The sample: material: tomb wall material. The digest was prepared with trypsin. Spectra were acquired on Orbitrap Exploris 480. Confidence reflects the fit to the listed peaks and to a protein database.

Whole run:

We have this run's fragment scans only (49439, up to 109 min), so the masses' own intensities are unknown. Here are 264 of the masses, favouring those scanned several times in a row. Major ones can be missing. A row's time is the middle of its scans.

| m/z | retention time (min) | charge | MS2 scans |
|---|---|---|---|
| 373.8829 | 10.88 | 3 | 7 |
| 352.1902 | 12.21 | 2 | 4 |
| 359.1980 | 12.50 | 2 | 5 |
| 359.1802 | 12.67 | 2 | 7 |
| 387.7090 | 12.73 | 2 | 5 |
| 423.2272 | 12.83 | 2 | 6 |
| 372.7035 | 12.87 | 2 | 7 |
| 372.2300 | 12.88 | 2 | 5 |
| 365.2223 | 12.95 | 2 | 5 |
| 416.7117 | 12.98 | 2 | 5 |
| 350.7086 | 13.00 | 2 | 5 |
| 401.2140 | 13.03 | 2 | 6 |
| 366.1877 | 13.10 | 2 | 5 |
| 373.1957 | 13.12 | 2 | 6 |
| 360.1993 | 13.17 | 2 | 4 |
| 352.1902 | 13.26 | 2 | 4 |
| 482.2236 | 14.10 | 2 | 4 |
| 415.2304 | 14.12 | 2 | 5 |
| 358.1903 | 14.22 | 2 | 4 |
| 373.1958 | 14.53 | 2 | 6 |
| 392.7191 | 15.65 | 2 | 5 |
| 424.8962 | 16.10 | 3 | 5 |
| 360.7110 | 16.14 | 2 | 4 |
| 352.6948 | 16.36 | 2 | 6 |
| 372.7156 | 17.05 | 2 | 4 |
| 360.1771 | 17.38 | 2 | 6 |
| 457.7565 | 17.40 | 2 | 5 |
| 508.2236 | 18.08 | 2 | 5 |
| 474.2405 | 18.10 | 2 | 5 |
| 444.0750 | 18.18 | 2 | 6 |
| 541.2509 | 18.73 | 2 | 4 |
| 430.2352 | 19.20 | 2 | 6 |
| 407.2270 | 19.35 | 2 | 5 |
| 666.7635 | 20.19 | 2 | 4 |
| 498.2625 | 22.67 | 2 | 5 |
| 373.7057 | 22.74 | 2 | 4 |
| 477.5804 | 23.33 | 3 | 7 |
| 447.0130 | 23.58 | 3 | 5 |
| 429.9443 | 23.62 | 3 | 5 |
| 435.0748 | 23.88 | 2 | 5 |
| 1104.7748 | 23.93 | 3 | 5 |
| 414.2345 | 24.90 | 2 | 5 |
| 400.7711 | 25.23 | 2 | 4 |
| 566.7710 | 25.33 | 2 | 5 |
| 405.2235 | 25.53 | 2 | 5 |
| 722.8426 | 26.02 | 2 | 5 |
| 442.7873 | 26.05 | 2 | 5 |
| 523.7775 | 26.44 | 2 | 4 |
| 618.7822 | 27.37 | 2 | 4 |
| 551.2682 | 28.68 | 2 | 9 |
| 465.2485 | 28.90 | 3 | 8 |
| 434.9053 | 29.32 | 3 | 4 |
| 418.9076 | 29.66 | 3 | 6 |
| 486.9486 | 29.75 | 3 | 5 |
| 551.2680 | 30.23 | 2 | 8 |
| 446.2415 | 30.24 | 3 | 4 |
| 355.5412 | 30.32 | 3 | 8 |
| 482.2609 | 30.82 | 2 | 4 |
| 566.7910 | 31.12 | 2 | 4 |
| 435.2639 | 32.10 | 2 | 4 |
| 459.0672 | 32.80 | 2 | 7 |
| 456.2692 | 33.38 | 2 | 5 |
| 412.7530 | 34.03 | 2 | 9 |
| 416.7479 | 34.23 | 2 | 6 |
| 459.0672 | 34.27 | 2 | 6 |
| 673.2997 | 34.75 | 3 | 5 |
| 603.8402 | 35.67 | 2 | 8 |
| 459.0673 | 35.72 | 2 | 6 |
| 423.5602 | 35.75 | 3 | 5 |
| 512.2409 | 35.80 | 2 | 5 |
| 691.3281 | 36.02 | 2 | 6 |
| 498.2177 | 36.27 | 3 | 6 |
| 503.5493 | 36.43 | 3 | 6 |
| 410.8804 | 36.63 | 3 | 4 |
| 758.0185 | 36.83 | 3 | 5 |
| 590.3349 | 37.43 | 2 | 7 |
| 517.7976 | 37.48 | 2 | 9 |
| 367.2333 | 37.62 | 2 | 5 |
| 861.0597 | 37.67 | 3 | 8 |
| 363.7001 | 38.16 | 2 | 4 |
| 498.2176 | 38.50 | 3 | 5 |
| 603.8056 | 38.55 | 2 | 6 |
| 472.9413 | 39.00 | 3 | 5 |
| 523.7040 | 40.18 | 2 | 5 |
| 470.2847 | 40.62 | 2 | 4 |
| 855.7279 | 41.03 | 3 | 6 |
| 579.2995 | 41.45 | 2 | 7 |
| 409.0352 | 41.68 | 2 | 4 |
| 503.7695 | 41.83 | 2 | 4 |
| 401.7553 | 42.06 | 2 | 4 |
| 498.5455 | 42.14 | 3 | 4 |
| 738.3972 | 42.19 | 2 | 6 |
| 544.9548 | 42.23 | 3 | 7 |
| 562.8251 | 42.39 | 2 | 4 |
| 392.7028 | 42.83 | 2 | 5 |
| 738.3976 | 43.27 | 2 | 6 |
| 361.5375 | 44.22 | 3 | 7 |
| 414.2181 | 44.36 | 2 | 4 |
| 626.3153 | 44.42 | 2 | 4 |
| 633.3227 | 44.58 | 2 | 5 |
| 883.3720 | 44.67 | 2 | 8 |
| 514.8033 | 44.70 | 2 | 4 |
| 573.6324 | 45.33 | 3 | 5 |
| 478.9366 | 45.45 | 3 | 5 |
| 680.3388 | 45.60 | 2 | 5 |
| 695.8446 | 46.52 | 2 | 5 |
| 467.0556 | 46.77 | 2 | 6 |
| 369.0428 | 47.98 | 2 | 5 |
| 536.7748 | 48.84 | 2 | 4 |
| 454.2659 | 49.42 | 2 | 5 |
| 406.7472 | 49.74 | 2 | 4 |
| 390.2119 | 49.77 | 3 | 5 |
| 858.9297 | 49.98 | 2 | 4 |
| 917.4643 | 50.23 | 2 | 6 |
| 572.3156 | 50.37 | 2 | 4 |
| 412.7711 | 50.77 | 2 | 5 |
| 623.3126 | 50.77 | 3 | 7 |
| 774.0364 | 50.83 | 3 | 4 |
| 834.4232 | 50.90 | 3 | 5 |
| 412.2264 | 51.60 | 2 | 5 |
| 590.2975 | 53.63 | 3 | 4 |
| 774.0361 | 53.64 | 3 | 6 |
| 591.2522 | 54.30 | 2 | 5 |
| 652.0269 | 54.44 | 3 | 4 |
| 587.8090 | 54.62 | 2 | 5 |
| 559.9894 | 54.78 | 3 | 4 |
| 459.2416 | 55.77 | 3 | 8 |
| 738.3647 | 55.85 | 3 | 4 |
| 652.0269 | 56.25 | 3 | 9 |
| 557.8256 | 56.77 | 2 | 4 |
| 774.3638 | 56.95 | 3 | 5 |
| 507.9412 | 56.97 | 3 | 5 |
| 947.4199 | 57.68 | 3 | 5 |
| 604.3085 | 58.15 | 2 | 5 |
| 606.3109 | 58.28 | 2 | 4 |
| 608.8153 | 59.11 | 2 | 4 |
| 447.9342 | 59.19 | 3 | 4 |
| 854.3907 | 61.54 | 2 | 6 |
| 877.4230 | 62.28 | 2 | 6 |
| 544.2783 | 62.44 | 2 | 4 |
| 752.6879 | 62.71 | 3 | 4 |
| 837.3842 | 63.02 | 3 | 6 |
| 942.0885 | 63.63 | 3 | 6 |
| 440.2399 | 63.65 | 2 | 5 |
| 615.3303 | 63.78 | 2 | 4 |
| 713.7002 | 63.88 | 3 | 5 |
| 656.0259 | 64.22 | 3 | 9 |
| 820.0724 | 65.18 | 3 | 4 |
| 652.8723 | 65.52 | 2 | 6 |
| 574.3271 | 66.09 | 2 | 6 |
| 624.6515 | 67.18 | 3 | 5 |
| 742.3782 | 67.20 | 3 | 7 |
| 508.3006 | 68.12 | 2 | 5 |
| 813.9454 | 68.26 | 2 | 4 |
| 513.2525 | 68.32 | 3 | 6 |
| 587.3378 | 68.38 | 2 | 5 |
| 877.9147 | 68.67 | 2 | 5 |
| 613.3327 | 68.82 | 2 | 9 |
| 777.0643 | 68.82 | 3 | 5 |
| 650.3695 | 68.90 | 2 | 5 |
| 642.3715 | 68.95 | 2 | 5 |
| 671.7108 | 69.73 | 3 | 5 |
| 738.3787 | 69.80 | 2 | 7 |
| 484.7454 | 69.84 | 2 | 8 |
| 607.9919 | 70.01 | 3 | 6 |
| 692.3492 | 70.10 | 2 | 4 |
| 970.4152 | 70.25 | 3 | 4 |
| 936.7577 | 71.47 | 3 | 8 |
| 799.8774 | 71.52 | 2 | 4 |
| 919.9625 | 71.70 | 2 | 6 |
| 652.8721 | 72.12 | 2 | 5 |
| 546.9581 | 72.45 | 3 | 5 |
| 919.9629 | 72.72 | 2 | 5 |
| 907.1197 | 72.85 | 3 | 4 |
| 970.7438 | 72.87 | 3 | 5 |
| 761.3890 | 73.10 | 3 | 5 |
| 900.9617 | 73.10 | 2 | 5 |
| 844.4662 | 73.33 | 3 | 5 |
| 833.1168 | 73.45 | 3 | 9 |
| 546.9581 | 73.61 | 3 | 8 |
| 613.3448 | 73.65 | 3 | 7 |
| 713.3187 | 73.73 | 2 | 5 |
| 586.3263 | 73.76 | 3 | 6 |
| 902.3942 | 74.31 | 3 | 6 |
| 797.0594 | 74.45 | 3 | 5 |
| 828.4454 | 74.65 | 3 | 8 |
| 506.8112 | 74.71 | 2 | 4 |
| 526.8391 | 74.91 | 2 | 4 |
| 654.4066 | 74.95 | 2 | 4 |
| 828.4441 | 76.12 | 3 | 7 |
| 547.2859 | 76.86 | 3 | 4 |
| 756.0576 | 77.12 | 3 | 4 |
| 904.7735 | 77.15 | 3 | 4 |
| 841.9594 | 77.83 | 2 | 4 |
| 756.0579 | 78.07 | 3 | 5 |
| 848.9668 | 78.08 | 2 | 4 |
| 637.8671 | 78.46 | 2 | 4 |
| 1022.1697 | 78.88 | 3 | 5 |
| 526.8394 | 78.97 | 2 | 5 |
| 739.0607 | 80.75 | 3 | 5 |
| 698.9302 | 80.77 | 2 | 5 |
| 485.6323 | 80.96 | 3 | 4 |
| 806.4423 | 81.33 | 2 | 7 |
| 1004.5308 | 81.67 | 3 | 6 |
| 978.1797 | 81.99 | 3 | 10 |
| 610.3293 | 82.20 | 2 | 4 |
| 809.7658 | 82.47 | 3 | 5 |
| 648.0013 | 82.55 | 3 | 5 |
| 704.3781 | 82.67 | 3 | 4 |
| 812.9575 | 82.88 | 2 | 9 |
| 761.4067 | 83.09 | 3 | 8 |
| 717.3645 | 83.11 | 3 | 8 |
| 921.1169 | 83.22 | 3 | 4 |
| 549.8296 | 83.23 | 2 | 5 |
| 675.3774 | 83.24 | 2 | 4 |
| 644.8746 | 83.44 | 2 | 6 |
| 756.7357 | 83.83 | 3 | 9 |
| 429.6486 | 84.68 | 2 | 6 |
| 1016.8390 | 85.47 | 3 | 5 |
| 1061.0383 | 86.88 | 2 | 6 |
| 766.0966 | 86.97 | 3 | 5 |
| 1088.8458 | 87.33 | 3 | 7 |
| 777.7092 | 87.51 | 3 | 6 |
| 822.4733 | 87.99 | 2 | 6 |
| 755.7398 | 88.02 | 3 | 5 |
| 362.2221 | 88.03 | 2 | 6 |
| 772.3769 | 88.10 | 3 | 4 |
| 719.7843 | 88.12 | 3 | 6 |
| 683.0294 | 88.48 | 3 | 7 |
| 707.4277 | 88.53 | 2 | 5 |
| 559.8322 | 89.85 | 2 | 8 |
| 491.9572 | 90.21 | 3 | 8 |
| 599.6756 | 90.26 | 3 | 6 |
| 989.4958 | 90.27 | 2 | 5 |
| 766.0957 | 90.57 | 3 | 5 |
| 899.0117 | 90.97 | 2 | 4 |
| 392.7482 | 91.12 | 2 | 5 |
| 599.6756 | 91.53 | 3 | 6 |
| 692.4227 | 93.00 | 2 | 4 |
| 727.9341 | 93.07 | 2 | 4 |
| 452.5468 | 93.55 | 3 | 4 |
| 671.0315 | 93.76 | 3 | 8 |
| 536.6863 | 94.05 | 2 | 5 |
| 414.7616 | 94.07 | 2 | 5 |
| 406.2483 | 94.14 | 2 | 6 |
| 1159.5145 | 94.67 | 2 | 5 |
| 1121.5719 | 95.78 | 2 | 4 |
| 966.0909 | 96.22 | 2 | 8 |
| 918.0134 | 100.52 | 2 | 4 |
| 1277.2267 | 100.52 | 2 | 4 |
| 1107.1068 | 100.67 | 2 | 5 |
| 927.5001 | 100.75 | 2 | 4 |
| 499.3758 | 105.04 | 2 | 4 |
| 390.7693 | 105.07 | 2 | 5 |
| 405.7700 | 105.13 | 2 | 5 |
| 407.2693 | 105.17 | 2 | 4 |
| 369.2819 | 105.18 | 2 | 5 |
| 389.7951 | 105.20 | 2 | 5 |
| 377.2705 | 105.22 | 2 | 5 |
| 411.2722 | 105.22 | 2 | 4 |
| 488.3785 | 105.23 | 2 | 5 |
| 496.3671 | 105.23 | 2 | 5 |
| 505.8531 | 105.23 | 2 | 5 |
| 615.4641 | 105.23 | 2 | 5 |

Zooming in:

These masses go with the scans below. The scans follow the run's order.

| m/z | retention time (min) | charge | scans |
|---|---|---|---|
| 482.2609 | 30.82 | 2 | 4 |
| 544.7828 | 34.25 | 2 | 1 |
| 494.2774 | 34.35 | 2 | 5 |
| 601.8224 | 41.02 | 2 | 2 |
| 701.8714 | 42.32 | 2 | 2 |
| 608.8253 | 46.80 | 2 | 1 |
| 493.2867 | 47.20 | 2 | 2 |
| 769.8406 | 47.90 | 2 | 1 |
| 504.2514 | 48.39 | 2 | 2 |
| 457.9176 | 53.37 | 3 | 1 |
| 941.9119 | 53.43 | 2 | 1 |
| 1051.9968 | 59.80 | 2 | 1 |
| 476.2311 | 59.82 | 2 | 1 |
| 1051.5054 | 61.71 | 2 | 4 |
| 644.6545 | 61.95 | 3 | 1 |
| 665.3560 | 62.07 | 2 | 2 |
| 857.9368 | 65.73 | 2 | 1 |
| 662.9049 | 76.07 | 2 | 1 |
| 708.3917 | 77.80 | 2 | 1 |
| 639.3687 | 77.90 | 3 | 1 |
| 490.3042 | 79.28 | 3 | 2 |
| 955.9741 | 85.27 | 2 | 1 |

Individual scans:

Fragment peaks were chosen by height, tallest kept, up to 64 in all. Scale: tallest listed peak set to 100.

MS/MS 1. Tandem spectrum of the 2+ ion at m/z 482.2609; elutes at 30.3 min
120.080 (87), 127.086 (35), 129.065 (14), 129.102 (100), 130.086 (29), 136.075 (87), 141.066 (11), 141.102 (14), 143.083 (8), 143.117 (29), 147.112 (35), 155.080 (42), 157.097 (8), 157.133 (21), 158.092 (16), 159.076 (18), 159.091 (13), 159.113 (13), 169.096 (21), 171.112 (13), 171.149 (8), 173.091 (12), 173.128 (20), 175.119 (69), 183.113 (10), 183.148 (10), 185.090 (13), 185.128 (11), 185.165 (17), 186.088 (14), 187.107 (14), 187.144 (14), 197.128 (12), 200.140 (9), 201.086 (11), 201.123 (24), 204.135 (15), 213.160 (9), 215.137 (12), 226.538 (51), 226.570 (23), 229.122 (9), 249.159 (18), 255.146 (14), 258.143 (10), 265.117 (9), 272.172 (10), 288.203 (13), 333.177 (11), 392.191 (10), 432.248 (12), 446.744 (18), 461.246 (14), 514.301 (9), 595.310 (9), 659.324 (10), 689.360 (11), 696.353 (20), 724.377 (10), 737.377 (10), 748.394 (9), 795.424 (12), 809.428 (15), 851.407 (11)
Peptide call: GPITYVEGK - 99%
Peak assignments: {"a2": 127.086, "y1-18": 129.102, "y1-17": 130.086, "Y immonium": 136.075, "y1": 147.112, "b2": 155.080, "y2-17": 187.107, "y2": 204.135, "y3": 333.177, "y4": 432.248, "y5": 595.310, "y6": 696.353, "y7": 809.428}

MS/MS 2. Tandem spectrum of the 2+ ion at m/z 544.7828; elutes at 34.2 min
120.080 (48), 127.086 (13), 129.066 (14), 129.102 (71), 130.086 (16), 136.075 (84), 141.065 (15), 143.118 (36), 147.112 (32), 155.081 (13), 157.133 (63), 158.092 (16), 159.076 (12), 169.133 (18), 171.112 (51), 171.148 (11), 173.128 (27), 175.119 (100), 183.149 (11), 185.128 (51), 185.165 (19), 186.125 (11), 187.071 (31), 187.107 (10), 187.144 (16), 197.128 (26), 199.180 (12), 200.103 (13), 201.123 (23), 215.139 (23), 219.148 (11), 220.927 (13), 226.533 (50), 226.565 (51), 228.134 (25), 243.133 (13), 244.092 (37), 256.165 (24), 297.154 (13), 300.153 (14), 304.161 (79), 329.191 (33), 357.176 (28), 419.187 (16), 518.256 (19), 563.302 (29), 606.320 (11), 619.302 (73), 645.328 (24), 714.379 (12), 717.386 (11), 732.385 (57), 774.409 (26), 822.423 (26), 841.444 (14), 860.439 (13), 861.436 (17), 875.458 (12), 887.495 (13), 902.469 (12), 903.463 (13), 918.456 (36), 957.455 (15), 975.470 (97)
Peptide call: IGGELTVDER - 99%
Peak assignments: {"a2": 143.118, "y1-17": 158.092, "b2": 171.112, "y1": 175.119, "b3": 228.134, "int GGE": 244.092, "int GEL": 300.153, "y2": 304.161, "b4": 357.176, "y3": 419.187, "y4": 518.256, "y5": 619.302, "y6-18": 714.379, "y6": 732.385, "y7": 861.436, "y8": 918.456, "y9-18": 957.455, "y9": 975.470}

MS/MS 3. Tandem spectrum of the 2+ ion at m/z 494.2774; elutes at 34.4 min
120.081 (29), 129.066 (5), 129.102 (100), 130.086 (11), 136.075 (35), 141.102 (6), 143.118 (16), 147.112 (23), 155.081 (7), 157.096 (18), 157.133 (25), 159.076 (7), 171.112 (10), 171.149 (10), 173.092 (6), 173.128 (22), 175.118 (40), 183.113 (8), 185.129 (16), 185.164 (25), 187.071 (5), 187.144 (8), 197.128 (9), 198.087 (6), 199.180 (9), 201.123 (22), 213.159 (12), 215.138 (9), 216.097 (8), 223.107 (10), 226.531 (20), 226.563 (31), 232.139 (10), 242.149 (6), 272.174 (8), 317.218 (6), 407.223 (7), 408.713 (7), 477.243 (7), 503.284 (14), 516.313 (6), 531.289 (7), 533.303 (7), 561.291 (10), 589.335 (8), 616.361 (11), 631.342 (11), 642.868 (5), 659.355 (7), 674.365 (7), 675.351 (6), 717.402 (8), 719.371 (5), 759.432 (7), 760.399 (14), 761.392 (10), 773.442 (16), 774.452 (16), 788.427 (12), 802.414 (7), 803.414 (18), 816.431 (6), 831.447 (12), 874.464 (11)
Peptide call: GVNTLADAVK - 99%
Peak assignments: {"a2": 129.102, "y1-17": 130.086, "y1": 147.112, "b2": 157.096, "y3": 317.218, "y8-18(2+)": 407.223, "y5": 503.284, "y6": 616.361, "y7": 717.402, "y8": 831.447}

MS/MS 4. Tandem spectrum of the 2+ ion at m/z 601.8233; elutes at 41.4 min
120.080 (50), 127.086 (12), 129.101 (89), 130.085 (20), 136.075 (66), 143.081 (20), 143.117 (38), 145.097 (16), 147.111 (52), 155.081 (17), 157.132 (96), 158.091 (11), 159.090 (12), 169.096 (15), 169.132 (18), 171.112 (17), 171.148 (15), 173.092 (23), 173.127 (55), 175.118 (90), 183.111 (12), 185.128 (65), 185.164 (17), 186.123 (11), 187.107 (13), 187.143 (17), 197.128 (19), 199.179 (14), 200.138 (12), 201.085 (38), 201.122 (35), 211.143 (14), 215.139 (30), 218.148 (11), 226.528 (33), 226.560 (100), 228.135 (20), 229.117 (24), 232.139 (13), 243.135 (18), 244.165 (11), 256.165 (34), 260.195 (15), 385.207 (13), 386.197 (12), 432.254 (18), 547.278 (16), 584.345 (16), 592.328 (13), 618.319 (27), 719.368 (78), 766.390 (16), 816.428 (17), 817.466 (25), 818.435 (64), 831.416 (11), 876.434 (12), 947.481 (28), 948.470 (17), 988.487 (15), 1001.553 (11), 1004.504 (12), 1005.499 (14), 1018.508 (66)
Peptide call: AIAEVTADVTGR - 99%
Peak assignments: {"a2": 157.132, "y1-17": 158.091, "y1": 175.118, "b2": 185.128, "y2": 232.139, "b3": 256.165, "b4": 385.207, "y4": 432.254, "y5": 547.278, "y6": 618.319, "y7": 719.368, "y8": 818.435, "y9": 947.481, "y10": 1018.508}

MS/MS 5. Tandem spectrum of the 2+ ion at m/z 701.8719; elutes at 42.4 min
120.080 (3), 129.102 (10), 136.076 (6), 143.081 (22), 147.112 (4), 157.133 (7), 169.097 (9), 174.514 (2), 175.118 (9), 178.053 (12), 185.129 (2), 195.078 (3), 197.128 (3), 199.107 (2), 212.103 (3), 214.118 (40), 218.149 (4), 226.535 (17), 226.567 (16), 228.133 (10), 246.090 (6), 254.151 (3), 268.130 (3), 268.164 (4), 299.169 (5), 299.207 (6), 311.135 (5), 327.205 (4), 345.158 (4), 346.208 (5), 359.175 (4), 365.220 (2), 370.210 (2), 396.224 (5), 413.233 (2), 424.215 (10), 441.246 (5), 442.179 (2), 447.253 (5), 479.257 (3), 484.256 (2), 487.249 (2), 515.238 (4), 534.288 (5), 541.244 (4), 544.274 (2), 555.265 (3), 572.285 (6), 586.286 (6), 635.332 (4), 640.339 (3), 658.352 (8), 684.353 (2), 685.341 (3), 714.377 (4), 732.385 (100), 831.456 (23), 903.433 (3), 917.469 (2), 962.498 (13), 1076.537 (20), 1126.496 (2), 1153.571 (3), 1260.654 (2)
Peptide call: AAALNMVPTSTGAAK - 99%
Peak assignments: {"y1-18": 129.102, "b2": 143.081, "y1": 147.112, "int AL-28": 157.133, "int AL": 185.129, "int VP": 197.128, "int PT": 199.107, "b3": 214.118, "y2": 218.149, "int LN": 228.133, "int NM": 246.090, "int ALN": 299.169, "a4": 299.207, "b4": 327.205, "int NMV": 345.158, "y4": 346.208, "int LNM": 359.175, "int AALN": 370.210, "b5-17": 424.215, "b5": 441.246, "y5": 447.253, "y6": 534.288, "b6-17": 555.265, "b6": 572.285, "y7": 635.332, "y8-18": 714.377, "y8": 732.385, "y9": 831.456, "y10": 962.498, "y11": 1076.537, "y13": 1260.654}

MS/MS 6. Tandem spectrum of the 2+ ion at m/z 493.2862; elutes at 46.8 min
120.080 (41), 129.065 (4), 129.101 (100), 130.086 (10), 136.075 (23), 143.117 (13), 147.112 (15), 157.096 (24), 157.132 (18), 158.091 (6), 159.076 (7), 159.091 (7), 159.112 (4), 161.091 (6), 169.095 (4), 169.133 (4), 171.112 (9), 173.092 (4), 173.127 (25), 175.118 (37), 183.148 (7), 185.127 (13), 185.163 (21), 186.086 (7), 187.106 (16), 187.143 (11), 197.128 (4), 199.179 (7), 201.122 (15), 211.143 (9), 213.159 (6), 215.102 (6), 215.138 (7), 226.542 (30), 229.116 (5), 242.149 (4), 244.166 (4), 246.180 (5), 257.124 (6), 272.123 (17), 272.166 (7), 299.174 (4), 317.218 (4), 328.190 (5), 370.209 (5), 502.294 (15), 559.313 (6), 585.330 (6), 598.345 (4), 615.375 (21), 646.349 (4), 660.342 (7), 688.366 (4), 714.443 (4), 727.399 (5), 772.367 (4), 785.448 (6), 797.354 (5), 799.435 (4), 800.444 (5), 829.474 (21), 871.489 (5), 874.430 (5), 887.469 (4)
Peptide call: GVDVLANAVK - 99%
Peak assignments: {"a2": 129.101, "y1-17": 130.086, "y1": 147.112, "b2": 157.096, "y2": 246.180, "int ANA": 257.124, "b3": 272.123, "y3": 317.218, "y5": 502.294, "y6-17": 598.345, "y6": 615.375, "y7": 714.443, "y8": 829.474}

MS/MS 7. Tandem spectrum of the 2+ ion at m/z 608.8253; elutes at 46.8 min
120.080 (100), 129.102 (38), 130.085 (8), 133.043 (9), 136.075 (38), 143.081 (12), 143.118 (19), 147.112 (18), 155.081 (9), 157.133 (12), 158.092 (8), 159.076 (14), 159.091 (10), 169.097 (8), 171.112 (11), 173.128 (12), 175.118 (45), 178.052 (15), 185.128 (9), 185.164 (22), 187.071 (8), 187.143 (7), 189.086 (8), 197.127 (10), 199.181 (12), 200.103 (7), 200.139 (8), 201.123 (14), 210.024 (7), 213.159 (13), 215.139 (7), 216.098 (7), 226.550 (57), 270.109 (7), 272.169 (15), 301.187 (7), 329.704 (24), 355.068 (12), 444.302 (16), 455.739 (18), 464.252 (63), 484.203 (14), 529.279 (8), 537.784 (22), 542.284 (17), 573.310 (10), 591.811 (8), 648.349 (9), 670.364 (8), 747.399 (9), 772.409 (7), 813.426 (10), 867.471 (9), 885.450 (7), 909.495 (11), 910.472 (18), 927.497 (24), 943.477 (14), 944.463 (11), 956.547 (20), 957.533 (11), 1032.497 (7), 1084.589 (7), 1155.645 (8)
Peptide call: TGIC[+57.0215]LNVNPAR via the M+2 peak - 50%; alternatively another sequence or form - 50%
Peak assignments: {"C(cam) immonium": 133.043, "y1-17": 158.092, "b2": 159.076, "y1": 175.118, "y6": 670.364, "y8": 943.477}

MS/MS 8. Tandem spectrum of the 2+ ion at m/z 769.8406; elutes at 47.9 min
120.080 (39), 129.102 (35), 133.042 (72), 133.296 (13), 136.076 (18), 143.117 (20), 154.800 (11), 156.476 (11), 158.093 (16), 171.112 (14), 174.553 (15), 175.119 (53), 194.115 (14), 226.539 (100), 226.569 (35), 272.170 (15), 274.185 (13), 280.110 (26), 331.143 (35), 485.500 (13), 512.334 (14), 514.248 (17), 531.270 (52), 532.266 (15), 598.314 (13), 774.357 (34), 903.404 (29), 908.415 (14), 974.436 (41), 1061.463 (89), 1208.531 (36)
Peptide call: GLC[+57.0215]FSAENEPVC[+57.0215]R - 99%
Peak assignments: {"F immonium": 120.080, "C(cam) immonium": 133.042, "a2": 143.117, "y1-17": 158.093, "b2": 171.112, "y1": 175.119, "b3": 331.143, "y4-17": 514.248, "y4": 531.270, "y6": 774.357, "y7": 903.404, "y8": 974.436, "y9": 1061.463, "y10": 1208.531}

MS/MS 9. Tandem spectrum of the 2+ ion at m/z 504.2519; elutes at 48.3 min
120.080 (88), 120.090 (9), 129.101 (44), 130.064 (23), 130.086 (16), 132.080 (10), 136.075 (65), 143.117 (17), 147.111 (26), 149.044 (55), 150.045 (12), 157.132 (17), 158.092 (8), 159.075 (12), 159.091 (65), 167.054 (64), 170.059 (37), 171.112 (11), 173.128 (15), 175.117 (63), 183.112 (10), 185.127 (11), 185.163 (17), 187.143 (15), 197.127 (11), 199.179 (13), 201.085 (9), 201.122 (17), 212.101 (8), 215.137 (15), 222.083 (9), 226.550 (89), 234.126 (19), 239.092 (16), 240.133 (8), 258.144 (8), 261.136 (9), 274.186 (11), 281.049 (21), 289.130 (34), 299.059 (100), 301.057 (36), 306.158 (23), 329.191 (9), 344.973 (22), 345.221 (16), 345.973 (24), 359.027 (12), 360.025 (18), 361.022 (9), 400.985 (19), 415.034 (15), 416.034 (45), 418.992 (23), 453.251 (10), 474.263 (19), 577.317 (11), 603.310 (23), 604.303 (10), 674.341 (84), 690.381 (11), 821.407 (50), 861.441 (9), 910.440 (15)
Peptide call: WFAEEAVR - 99%
Peak assignments: {"F immonium": 120.080, "y1-17": 158.092, "W immonium": 159.091, "y1": 175.117, "y2": 274.186, "a2": 306.158, "y3": 345.221, "y4": 474.263, "y5": 603.310, "y6": 674.341, "y7": 821.407}

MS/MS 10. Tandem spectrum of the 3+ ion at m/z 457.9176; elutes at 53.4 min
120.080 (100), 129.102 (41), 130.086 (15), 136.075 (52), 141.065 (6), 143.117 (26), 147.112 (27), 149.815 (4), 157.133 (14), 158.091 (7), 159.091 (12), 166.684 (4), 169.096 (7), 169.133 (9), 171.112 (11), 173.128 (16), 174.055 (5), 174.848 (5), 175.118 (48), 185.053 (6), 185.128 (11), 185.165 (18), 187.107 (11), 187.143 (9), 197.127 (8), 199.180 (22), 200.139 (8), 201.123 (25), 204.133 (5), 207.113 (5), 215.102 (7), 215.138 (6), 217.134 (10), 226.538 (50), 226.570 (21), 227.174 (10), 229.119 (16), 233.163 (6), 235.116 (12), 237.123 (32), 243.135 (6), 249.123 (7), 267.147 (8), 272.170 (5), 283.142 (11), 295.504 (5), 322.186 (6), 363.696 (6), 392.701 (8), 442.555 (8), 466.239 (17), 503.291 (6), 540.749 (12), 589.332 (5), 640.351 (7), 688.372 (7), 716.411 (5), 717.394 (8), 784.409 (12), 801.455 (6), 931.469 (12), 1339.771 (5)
Peptide call: VDLIFGSHSQLR - 90%
Peak assignments: {"F immonium": 120.080, "y1-17": 158.091, "y1": 175.118, "a2": 187.107, "b2": 215.102, "y7(2+)": 392.701, "y8(2+)": 466.239, "y4": 503.291, "y5": 640.351, "y7": 784.409, "y8": 931.469}

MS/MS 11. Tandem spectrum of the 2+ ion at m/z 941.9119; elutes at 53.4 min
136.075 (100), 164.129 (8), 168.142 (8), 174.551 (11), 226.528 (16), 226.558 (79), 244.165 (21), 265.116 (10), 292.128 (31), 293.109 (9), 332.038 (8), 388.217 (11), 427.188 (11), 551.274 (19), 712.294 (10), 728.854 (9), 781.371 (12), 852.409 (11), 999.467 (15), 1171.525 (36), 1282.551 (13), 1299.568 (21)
Peptide call: AGYYEQGDFATEYGSPK - 99%
Peak assignments: {"Y immonium": 136.075, "y2": 244.165, "b3": 292.128, "y4": 388.217, "y5": 551.274, "b6": 712.294, "y7": 781.371, "y8": 852.409, "y9": 999.467, "y11": 1171.525, "y12-17": 1282.551, "y12": 1299.568}

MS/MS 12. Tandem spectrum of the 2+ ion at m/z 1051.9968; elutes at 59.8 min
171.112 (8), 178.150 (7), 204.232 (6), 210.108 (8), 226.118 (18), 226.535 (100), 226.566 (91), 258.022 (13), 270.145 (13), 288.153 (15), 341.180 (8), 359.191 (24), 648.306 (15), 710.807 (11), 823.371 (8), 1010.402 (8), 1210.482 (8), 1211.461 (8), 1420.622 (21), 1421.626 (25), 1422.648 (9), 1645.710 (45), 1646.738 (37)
Peptide call: TSVAVPQPIAESC[+57.0215]N[+0.9840]ELC[+57.0215]AR - 90%
Peak assignments: {"b3-18": 270.145, "b3": 288.153, "b4-18": 341.180, "b4": 359.191, "y5": 648.306, "y12(2+)": 710.807, "y14(2+)": 823.371, "y8": 1010.402, "y10": 1210.482, "y12": 1420.622, "y12+i": 1421.626, "y14": 1645.710}

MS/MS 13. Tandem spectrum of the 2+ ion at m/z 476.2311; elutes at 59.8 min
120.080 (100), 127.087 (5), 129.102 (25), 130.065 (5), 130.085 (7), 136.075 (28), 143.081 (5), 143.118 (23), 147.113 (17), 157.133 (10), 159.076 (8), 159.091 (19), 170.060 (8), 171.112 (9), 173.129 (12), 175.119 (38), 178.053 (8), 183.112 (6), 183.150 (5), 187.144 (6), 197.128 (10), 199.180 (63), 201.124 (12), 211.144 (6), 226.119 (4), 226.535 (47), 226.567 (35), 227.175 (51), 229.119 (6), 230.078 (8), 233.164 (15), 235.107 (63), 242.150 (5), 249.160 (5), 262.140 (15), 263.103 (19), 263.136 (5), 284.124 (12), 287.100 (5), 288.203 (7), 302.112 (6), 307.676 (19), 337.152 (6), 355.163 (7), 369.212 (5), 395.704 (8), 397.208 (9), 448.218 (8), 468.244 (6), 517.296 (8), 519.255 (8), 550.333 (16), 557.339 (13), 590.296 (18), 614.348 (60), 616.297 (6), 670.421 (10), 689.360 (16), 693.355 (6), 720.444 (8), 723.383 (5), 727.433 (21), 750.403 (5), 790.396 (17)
Peptide call: DFVAAWDK - 99%
Peak assignments: {"F immonium": 120.080, "y1-18": 129.102, "y1-17": 130.085, "y1": 147.113, "W immonium": 159.091, "a2": 235.107, "int VAA": 242.150, "y2": 262.140, "b2": 263.103, "y3": 448.218, "y4": 519.255, "y5": 590.296, "y6": 689.360}

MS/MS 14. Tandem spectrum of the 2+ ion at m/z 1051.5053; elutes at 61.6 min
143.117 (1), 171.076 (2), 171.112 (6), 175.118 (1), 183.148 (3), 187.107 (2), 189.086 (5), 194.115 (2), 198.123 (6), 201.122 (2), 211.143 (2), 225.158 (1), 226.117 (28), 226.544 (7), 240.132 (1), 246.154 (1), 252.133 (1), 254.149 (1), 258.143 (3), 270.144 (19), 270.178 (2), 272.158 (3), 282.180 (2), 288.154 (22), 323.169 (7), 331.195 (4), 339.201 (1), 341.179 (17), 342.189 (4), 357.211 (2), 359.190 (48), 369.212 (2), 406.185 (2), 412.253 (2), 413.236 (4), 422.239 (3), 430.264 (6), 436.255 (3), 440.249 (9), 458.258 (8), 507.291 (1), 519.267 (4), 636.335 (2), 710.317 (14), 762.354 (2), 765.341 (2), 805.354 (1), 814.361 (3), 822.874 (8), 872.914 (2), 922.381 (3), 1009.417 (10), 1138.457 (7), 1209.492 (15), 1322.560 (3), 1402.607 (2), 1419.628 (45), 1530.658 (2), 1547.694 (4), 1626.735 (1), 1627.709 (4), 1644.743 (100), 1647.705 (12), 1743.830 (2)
Relative to scan 12, this peptide measures about 0.98 Da lighter. Recurring here: scan 12's b3 and b4. Shifted by that mass, divided by the ion's charge: scan 12's y8 to 1009.417, y10 to 1209.492, y12 to 1419.628, y12(2+) to 710.317, y14 to 1644.743.
Peptide call: TSVAVPQPIAESC[+57.0215]NELC[+57.0215]AR - 99%
Peak assignments: {"int VA-28": 143.117, "b2-18": 171.076, "int VA": 171.112, "y1": 175.118, "int PI-28": 183.148, "int SV": 187.107, "b2": 189.086, "int PQ-28": 198.123, "int PI": 211.143, "int PQ": 226.117, "int SVA-18": 240.132, "y2": 246.154, "int SVA": 258.143, "b3-18": 270.144, "int VAV": 270.178, "int PIA": 282.180, "b3": 288.154, "int PQP": 323.169, "a4": 331.195, "int QPI": 339.201, "b4-18": 341.179, "int SVAV": 357.211, "b4": 359.190, "y3": 406.185, "int VPQP": 422.239, "a5": 430.264, "int PQPI": 436.255, "b5-18": 440.249, "b5": 458.258, "int PQPIA": 507.291, "y4": 519.267, "int PQPIAE": 636.335, "y12(2+)": 710.317, "y6": 762.354, "y13-18(2+)": 765.341, "y14-17(2+)": 814.361, "y14(2+)": 822.874, "y7": 922.381, "y8": 1009.417, "y9": 1138.457, "y10": 1209.492, "y12-17": 1402.607, "y12": 1419.628, "y13-17": 1530.658, "y13": 1547.694, "y14-18": 1626.735, "y14-17": 1627.709, "y14": 1644.743}

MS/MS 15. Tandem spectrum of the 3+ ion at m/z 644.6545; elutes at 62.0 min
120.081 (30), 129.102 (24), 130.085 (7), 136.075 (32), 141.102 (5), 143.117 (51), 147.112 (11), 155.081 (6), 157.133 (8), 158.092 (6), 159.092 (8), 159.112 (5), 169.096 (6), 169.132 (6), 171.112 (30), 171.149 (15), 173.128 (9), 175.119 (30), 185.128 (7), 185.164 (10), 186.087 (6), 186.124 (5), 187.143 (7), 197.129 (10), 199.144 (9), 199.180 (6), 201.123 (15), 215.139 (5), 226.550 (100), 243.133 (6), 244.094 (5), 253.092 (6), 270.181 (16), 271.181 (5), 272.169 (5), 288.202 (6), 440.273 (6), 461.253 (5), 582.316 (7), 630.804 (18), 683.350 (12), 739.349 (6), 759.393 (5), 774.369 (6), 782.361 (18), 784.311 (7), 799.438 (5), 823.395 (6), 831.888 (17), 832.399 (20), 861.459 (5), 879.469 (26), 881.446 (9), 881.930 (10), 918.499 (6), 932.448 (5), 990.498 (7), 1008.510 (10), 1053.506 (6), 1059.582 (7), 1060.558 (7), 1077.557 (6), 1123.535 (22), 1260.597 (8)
Peptide call: GLVVSSEHDEPVTMYLR - 99%
Peak assignments: {"Y immonium": 136.075, "a2": 143.117, "y1-17": 158.092, "int PV-28": 169.132, "b2": 171.112, "int VV-28": 171.149, "int VT-28": 173.128, "y1": 175.119, "int PV": 197.129, "int VV": 199.144, "int VT": 201.123, "int HD": 253.092, "b3": 270.181, "y2-17": 271.181, "y2": 288.202, "y10(2+)": 630.804, "y5": 683.350, "y13(2+)": 782.361, "y14(2+)": 831.888, "y7-18": 861.459, "y7": 879.469, "y8-18": 990.498, "y8": 1008.510, "y9": 1123.535, "y10": 1260.597}

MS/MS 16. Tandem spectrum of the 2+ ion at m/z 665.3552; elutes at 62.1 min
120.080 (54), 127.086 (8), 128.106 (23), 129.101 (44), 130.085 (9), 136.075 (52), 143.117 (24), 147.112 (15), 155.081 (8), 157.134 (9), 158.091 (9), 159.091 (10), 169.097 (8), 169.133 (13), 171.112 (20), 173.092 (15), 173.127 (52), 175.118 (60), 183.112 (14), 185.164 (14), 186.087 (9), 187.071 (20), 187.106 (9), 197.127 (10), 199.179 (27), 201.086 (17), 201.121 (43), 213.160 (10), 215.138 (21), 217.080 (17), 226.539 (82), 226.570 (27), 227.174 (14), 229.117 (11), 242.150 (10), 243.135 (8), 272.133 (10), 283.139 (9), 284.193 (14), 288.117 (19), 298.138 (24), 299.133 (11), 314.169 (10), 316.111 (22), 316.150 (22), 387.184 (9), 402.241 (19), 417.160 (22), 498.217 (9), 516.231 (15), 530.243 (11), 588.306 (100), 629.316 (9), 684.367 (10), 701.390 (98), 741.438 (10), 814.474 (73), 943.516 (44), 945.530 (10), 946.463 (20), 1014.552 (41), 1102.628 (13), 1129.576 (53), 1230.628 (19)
Peptide call: VTDAEIIGELNR - 99%
Peak assignments: {"int IG-28": 143.117, "y1-17": 158.091, "int IG": 171.112, "int AE-28": 173.092, "a2": 173.127, "y1": 175.118, "b2-18": 183.112, "int DA": 187.071, "int II-28": 199.179, "int AE": 201.086, "b2": 201.121, "int TD": 217.080, "int II": 227.174, "y2-17": 272.133, "int IIG": 284.193, "int TDA": 288.117, "b3-18": 298.138, "int AEI": 314.169, "int DAE": 316.111, "b3": 316.150, "b4": 387.184, "y3": 402.241, "int TDAE": 417.160, "b5-18": 498.217, "b5": 516.231, "y5": 588.306, "b6": 629.316, "y6-17": 684.367, "y6": 701.390, "y7": 814.474, "y8": 943.516, "y9": 1014.552, "y10": 1129.576, "y11": 1230.628}

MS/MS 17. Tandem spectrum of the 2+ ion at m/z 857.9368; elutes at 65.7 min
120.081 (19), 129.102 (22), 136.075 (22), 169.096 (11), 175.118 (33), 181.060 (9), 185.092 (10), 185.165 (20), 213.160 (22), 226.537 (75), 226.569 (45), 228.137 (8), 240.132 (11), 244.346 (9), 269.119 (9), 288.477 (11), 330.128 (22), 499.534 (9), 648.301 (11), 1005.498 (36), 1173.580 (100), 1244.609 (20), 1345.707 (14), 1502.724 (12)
Peptide call: LVEEAPAPFLTDEQR - 90%
Peak assignments: {"F immonium": 120.081, "int AP": 169.096, "y1": 175.118, "a2": 185.165, "b2": 213.160, "int APA": 240.132, "int EEA": 330.128, "y5": 648.301, "y8": 1005.498, "y10": 1173.580, "y11": 1244.609, "y13": 1502.724}

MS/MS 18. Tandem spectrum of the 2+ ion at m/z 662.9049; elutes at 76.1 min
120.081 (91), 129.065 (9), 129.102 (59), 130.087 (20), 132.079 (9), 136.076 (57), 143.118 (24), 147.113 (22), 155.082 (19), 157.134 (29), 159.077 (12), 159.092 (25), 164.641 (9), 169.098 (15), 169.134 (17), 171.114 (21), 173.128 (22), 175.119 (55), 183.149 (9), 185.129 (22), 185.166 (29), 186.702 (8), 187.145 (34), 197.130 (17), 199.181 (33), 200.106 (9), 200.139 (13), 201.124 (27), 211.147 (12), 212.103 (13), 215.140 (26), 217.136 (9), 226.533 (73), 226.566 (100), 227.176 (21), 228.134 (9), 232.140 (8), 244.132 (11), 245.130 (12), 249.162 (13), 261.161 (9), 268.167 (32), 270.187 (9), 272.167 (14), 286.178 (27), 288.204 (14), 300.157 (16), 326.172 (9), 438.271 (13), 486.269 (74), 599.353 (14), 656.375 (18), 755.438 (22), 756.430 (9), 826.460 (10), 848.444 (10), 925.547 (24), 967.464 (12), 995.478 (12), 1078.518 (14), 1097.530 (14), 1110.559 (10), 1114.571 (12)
Peptide call: ALTIGIVGLPNAGK via the M+1 peak - 99%
Peak assignments: {"y1-18": 129.102, "y1-17": 130.087, "y1": 147.113, "a2": 157.134, "b2": 185.129, "b3-18": 268.167, "b3": 286.178, "b5-18": 438.271, "y5": 486.269, "y6": 599.353, "y7": 656.375, "y8": 755.438, "y10": 925.547}

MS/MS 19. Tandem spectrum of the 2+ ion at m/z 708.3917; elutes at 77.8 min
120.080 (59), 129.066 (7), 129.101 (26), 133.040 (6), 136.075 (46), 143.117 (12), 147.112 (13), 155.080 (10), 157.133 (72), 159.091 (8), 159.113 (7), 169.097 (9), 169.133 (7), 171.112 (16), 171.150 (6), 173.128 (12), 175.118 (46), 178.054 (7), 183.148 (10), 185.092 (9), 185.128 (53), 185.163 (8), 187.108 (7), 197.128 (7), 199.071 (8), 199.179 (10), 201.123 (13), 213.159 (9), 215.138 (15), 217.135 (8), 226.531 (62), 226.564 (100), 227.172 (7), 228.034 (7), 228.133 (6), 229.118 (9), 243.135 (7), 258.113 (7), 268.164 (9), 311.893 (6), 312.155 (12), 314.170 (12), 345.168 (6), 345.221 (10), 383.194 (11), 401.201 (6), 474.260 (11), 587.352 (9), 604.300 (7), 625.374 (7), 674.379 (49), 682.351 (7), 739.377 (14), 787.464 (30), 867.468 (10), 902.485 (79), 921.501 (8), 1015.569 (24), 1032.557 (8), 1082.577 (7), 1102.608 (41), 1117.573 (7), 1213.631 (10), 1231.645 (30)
Peptide call: ALESLDISLEAVR - 99%
Peak assignments: {"int AV-28": 143.117, "a2": 157.133, "int AV": 171.112, "int SL-28": 173.128, "y1": 175.118, "b2": 185.128, "int SL": 201.123, "int LD": 229.118, "b3": 314.170, "y3": 345.221, "b4-18": 383.194, "b4": 401.201, "y4": 474.260, "y5": 587.352, "y6": 674.379, "y7": 787.464, "y8": 902.485, "y9": 1015.569, "y10": 1102.608, "y11-18": 1213.631, "y11": 1231.645}

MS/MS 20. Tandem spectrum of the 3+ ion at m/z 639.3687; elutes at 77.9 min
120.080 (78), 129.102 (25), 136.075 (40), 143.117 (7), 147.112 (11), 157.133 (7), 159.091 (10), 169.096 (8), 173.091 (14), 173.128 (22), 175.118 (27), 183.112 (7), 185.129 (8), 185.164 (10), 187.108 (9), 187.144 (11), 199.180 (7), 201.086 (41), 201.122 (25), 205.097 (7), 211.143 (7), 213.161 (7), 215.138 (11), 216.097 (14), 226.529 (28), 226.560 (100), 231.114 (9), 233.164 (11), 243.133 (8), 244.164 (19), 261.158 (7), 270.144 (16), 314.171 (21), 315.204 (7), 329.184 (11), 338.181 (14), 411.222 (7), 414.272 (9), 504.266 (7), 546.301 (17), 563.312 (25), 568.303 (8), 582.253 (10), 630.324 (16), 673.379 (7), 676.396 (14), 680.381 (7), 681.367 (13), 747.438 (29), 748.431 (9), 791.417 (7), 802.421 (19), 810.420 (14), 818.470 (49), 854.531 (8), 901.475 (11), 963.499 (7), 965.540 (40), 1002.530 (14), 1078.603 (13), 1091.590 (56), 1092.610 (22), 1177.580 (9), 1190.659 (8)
Peptide call: FGYIKAPEGVDVILVAPK - 99%
Peak assignments: {"F immonium": 120.080, "y1-18": 129.102, "Y immonium": 136.075, "y1": 147.112, "b2": 205.097, "y2": 244.164, "y3": 315.204, "y4": 414.272, "b12-17(2+)": 630.324, "b6": 680.381, "y8": 854.531, "b9": 963.499, "b11": 1177.580}

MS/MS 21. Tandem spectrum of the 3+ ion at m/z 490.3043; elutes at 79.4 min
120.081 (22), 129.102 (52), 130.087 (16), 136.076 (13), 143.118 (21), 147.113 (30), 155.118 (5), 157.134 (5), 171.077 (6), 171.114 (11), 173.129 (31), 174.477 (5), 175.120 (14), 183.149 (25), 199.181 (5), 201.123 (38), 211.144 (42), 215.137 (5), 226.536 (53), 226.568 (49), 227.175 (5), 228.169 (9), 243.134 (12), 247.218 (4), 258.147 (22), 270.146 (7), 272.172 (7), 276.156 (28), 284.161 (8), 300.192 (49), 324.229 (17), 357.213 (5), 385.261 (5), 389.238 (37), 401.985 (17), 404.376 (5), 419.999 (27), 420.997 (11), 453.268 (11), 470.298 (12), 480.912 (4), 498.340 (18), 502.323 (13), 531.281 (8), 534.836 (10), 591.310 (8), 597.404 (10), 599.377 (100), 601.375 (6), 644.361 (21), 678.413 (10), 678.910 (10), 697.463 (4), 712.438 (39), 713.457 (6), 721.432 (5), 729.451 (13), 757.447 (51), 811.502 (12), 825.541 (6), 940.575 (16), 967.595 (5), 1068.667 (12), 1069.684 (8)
Peptide call: ISTVKDLLPLLEK - 99%
Peak assignments: {"y1-18": 129.102, "y1-17": 130.087, "y1": 147.113, "a2": 173.129, "int LP-28": 183.149, "int LL-28": 199.181, "b2": 201.123, "int LP": 211.144, "int LE-28": 215.137, "int LL": 227.175, "int VK": 228.169, "int LE": 243.134, "y2-18": 258.147, "y2": 276.156, "b3-18": 284.161, "y5(2+)": 300.192, "int LLP": 324.229, "int KDL": 357.213, "y3": 389.238, "int PLLE": 453.268, "int KDLL": 470.298, "y4": 502.323, "y9(2+)": 534.836, "y5": 599.377, "b6": 644.361, "y12(2+)": 678.413, "y12(2+)+i": 678.910, "a7": 729.451, "b7": 757.447, "y7": 825.541, "y8": 940.575, "y9": 1068.667}

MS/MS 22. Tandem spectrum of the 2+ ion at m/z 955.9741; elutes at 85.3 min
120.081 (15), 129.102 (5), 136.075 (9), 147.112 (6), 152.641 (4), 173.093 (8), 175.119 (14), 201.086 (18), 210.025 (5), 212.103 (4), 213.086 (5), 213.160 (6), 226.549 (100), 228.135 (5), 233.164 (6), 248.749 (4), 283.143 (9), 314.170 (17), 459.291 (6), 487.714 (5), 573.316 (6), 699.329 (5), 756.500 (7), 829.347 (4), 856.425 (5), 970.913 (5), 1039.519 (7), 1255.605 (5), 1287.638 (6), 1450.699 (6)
Peptide call: AEIFYDDDADLALIQAK - 90%
Peak assignments: {"F immonium": 120.081, "y1-18": 129.102, "Y immonium": 136.075, "y1": 147.112, "a2": 173.093, "b2": 201.086, "b3": 314.170, "y4": 459.291, "y7": 756.500, "y12": 1287.638, "y13": 1450.699}

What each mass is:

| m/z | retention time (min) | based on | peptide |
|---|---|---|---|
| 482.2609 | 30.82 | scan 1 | GPITYVEGK |
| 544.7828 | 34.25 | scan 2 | IGGELTVDER |
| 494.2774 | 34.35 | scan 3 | GVNTLADAVK |
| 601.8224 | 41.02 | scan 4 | AIAEVTADVTGR |
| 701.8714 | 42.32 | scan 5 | AAALNMVPTSTGAAK |
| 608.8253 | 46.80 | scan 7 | TGIC[+57.0215]LNVNPAR via the M+2 peak (uncertain) |
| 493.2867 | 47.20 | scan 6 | GVDVLANAVK |
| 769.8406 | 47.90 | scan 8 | GLC[+57.0215]FSAENEPVC[+57.0215]R |
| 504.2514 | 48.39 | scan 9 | WFAEEAVR |
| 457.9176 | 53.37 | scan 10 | VDLIFGSHSQLR |
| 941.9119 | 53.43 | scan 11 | AGYYEQGDFATEYGSPK |
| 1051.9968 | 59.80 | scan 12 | TSVAVPQPIAESC[+57.0215]N[+0.9840]ELC[+57.0215]AR |
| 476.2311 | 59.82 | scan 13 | DFVAAWDK |
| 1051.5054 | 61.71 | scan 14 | TSVAVPQPIAESC[+57.0215]NELC[+57.0215]AR |
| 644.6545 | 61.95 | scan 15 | GLVVSSEHDEPVTMYLR |
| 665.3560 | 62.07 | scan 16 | VTDAEIIGELNR |
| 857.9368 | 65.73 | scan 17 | LVEEAPAPFLTDEQR |
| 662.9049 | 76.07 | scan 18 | ALTIGIVGLPNAGK via the M+1 peak |
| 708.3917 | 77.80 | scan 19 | ALESLDISLEAVR |
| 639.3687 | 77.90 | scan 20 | FGYIKAPEGVDVILVAPK |
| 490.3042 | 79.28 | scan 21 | ISTVKDLLPLLEK |
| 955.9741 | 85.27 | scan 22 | AEIFYDDDADLALIQAK |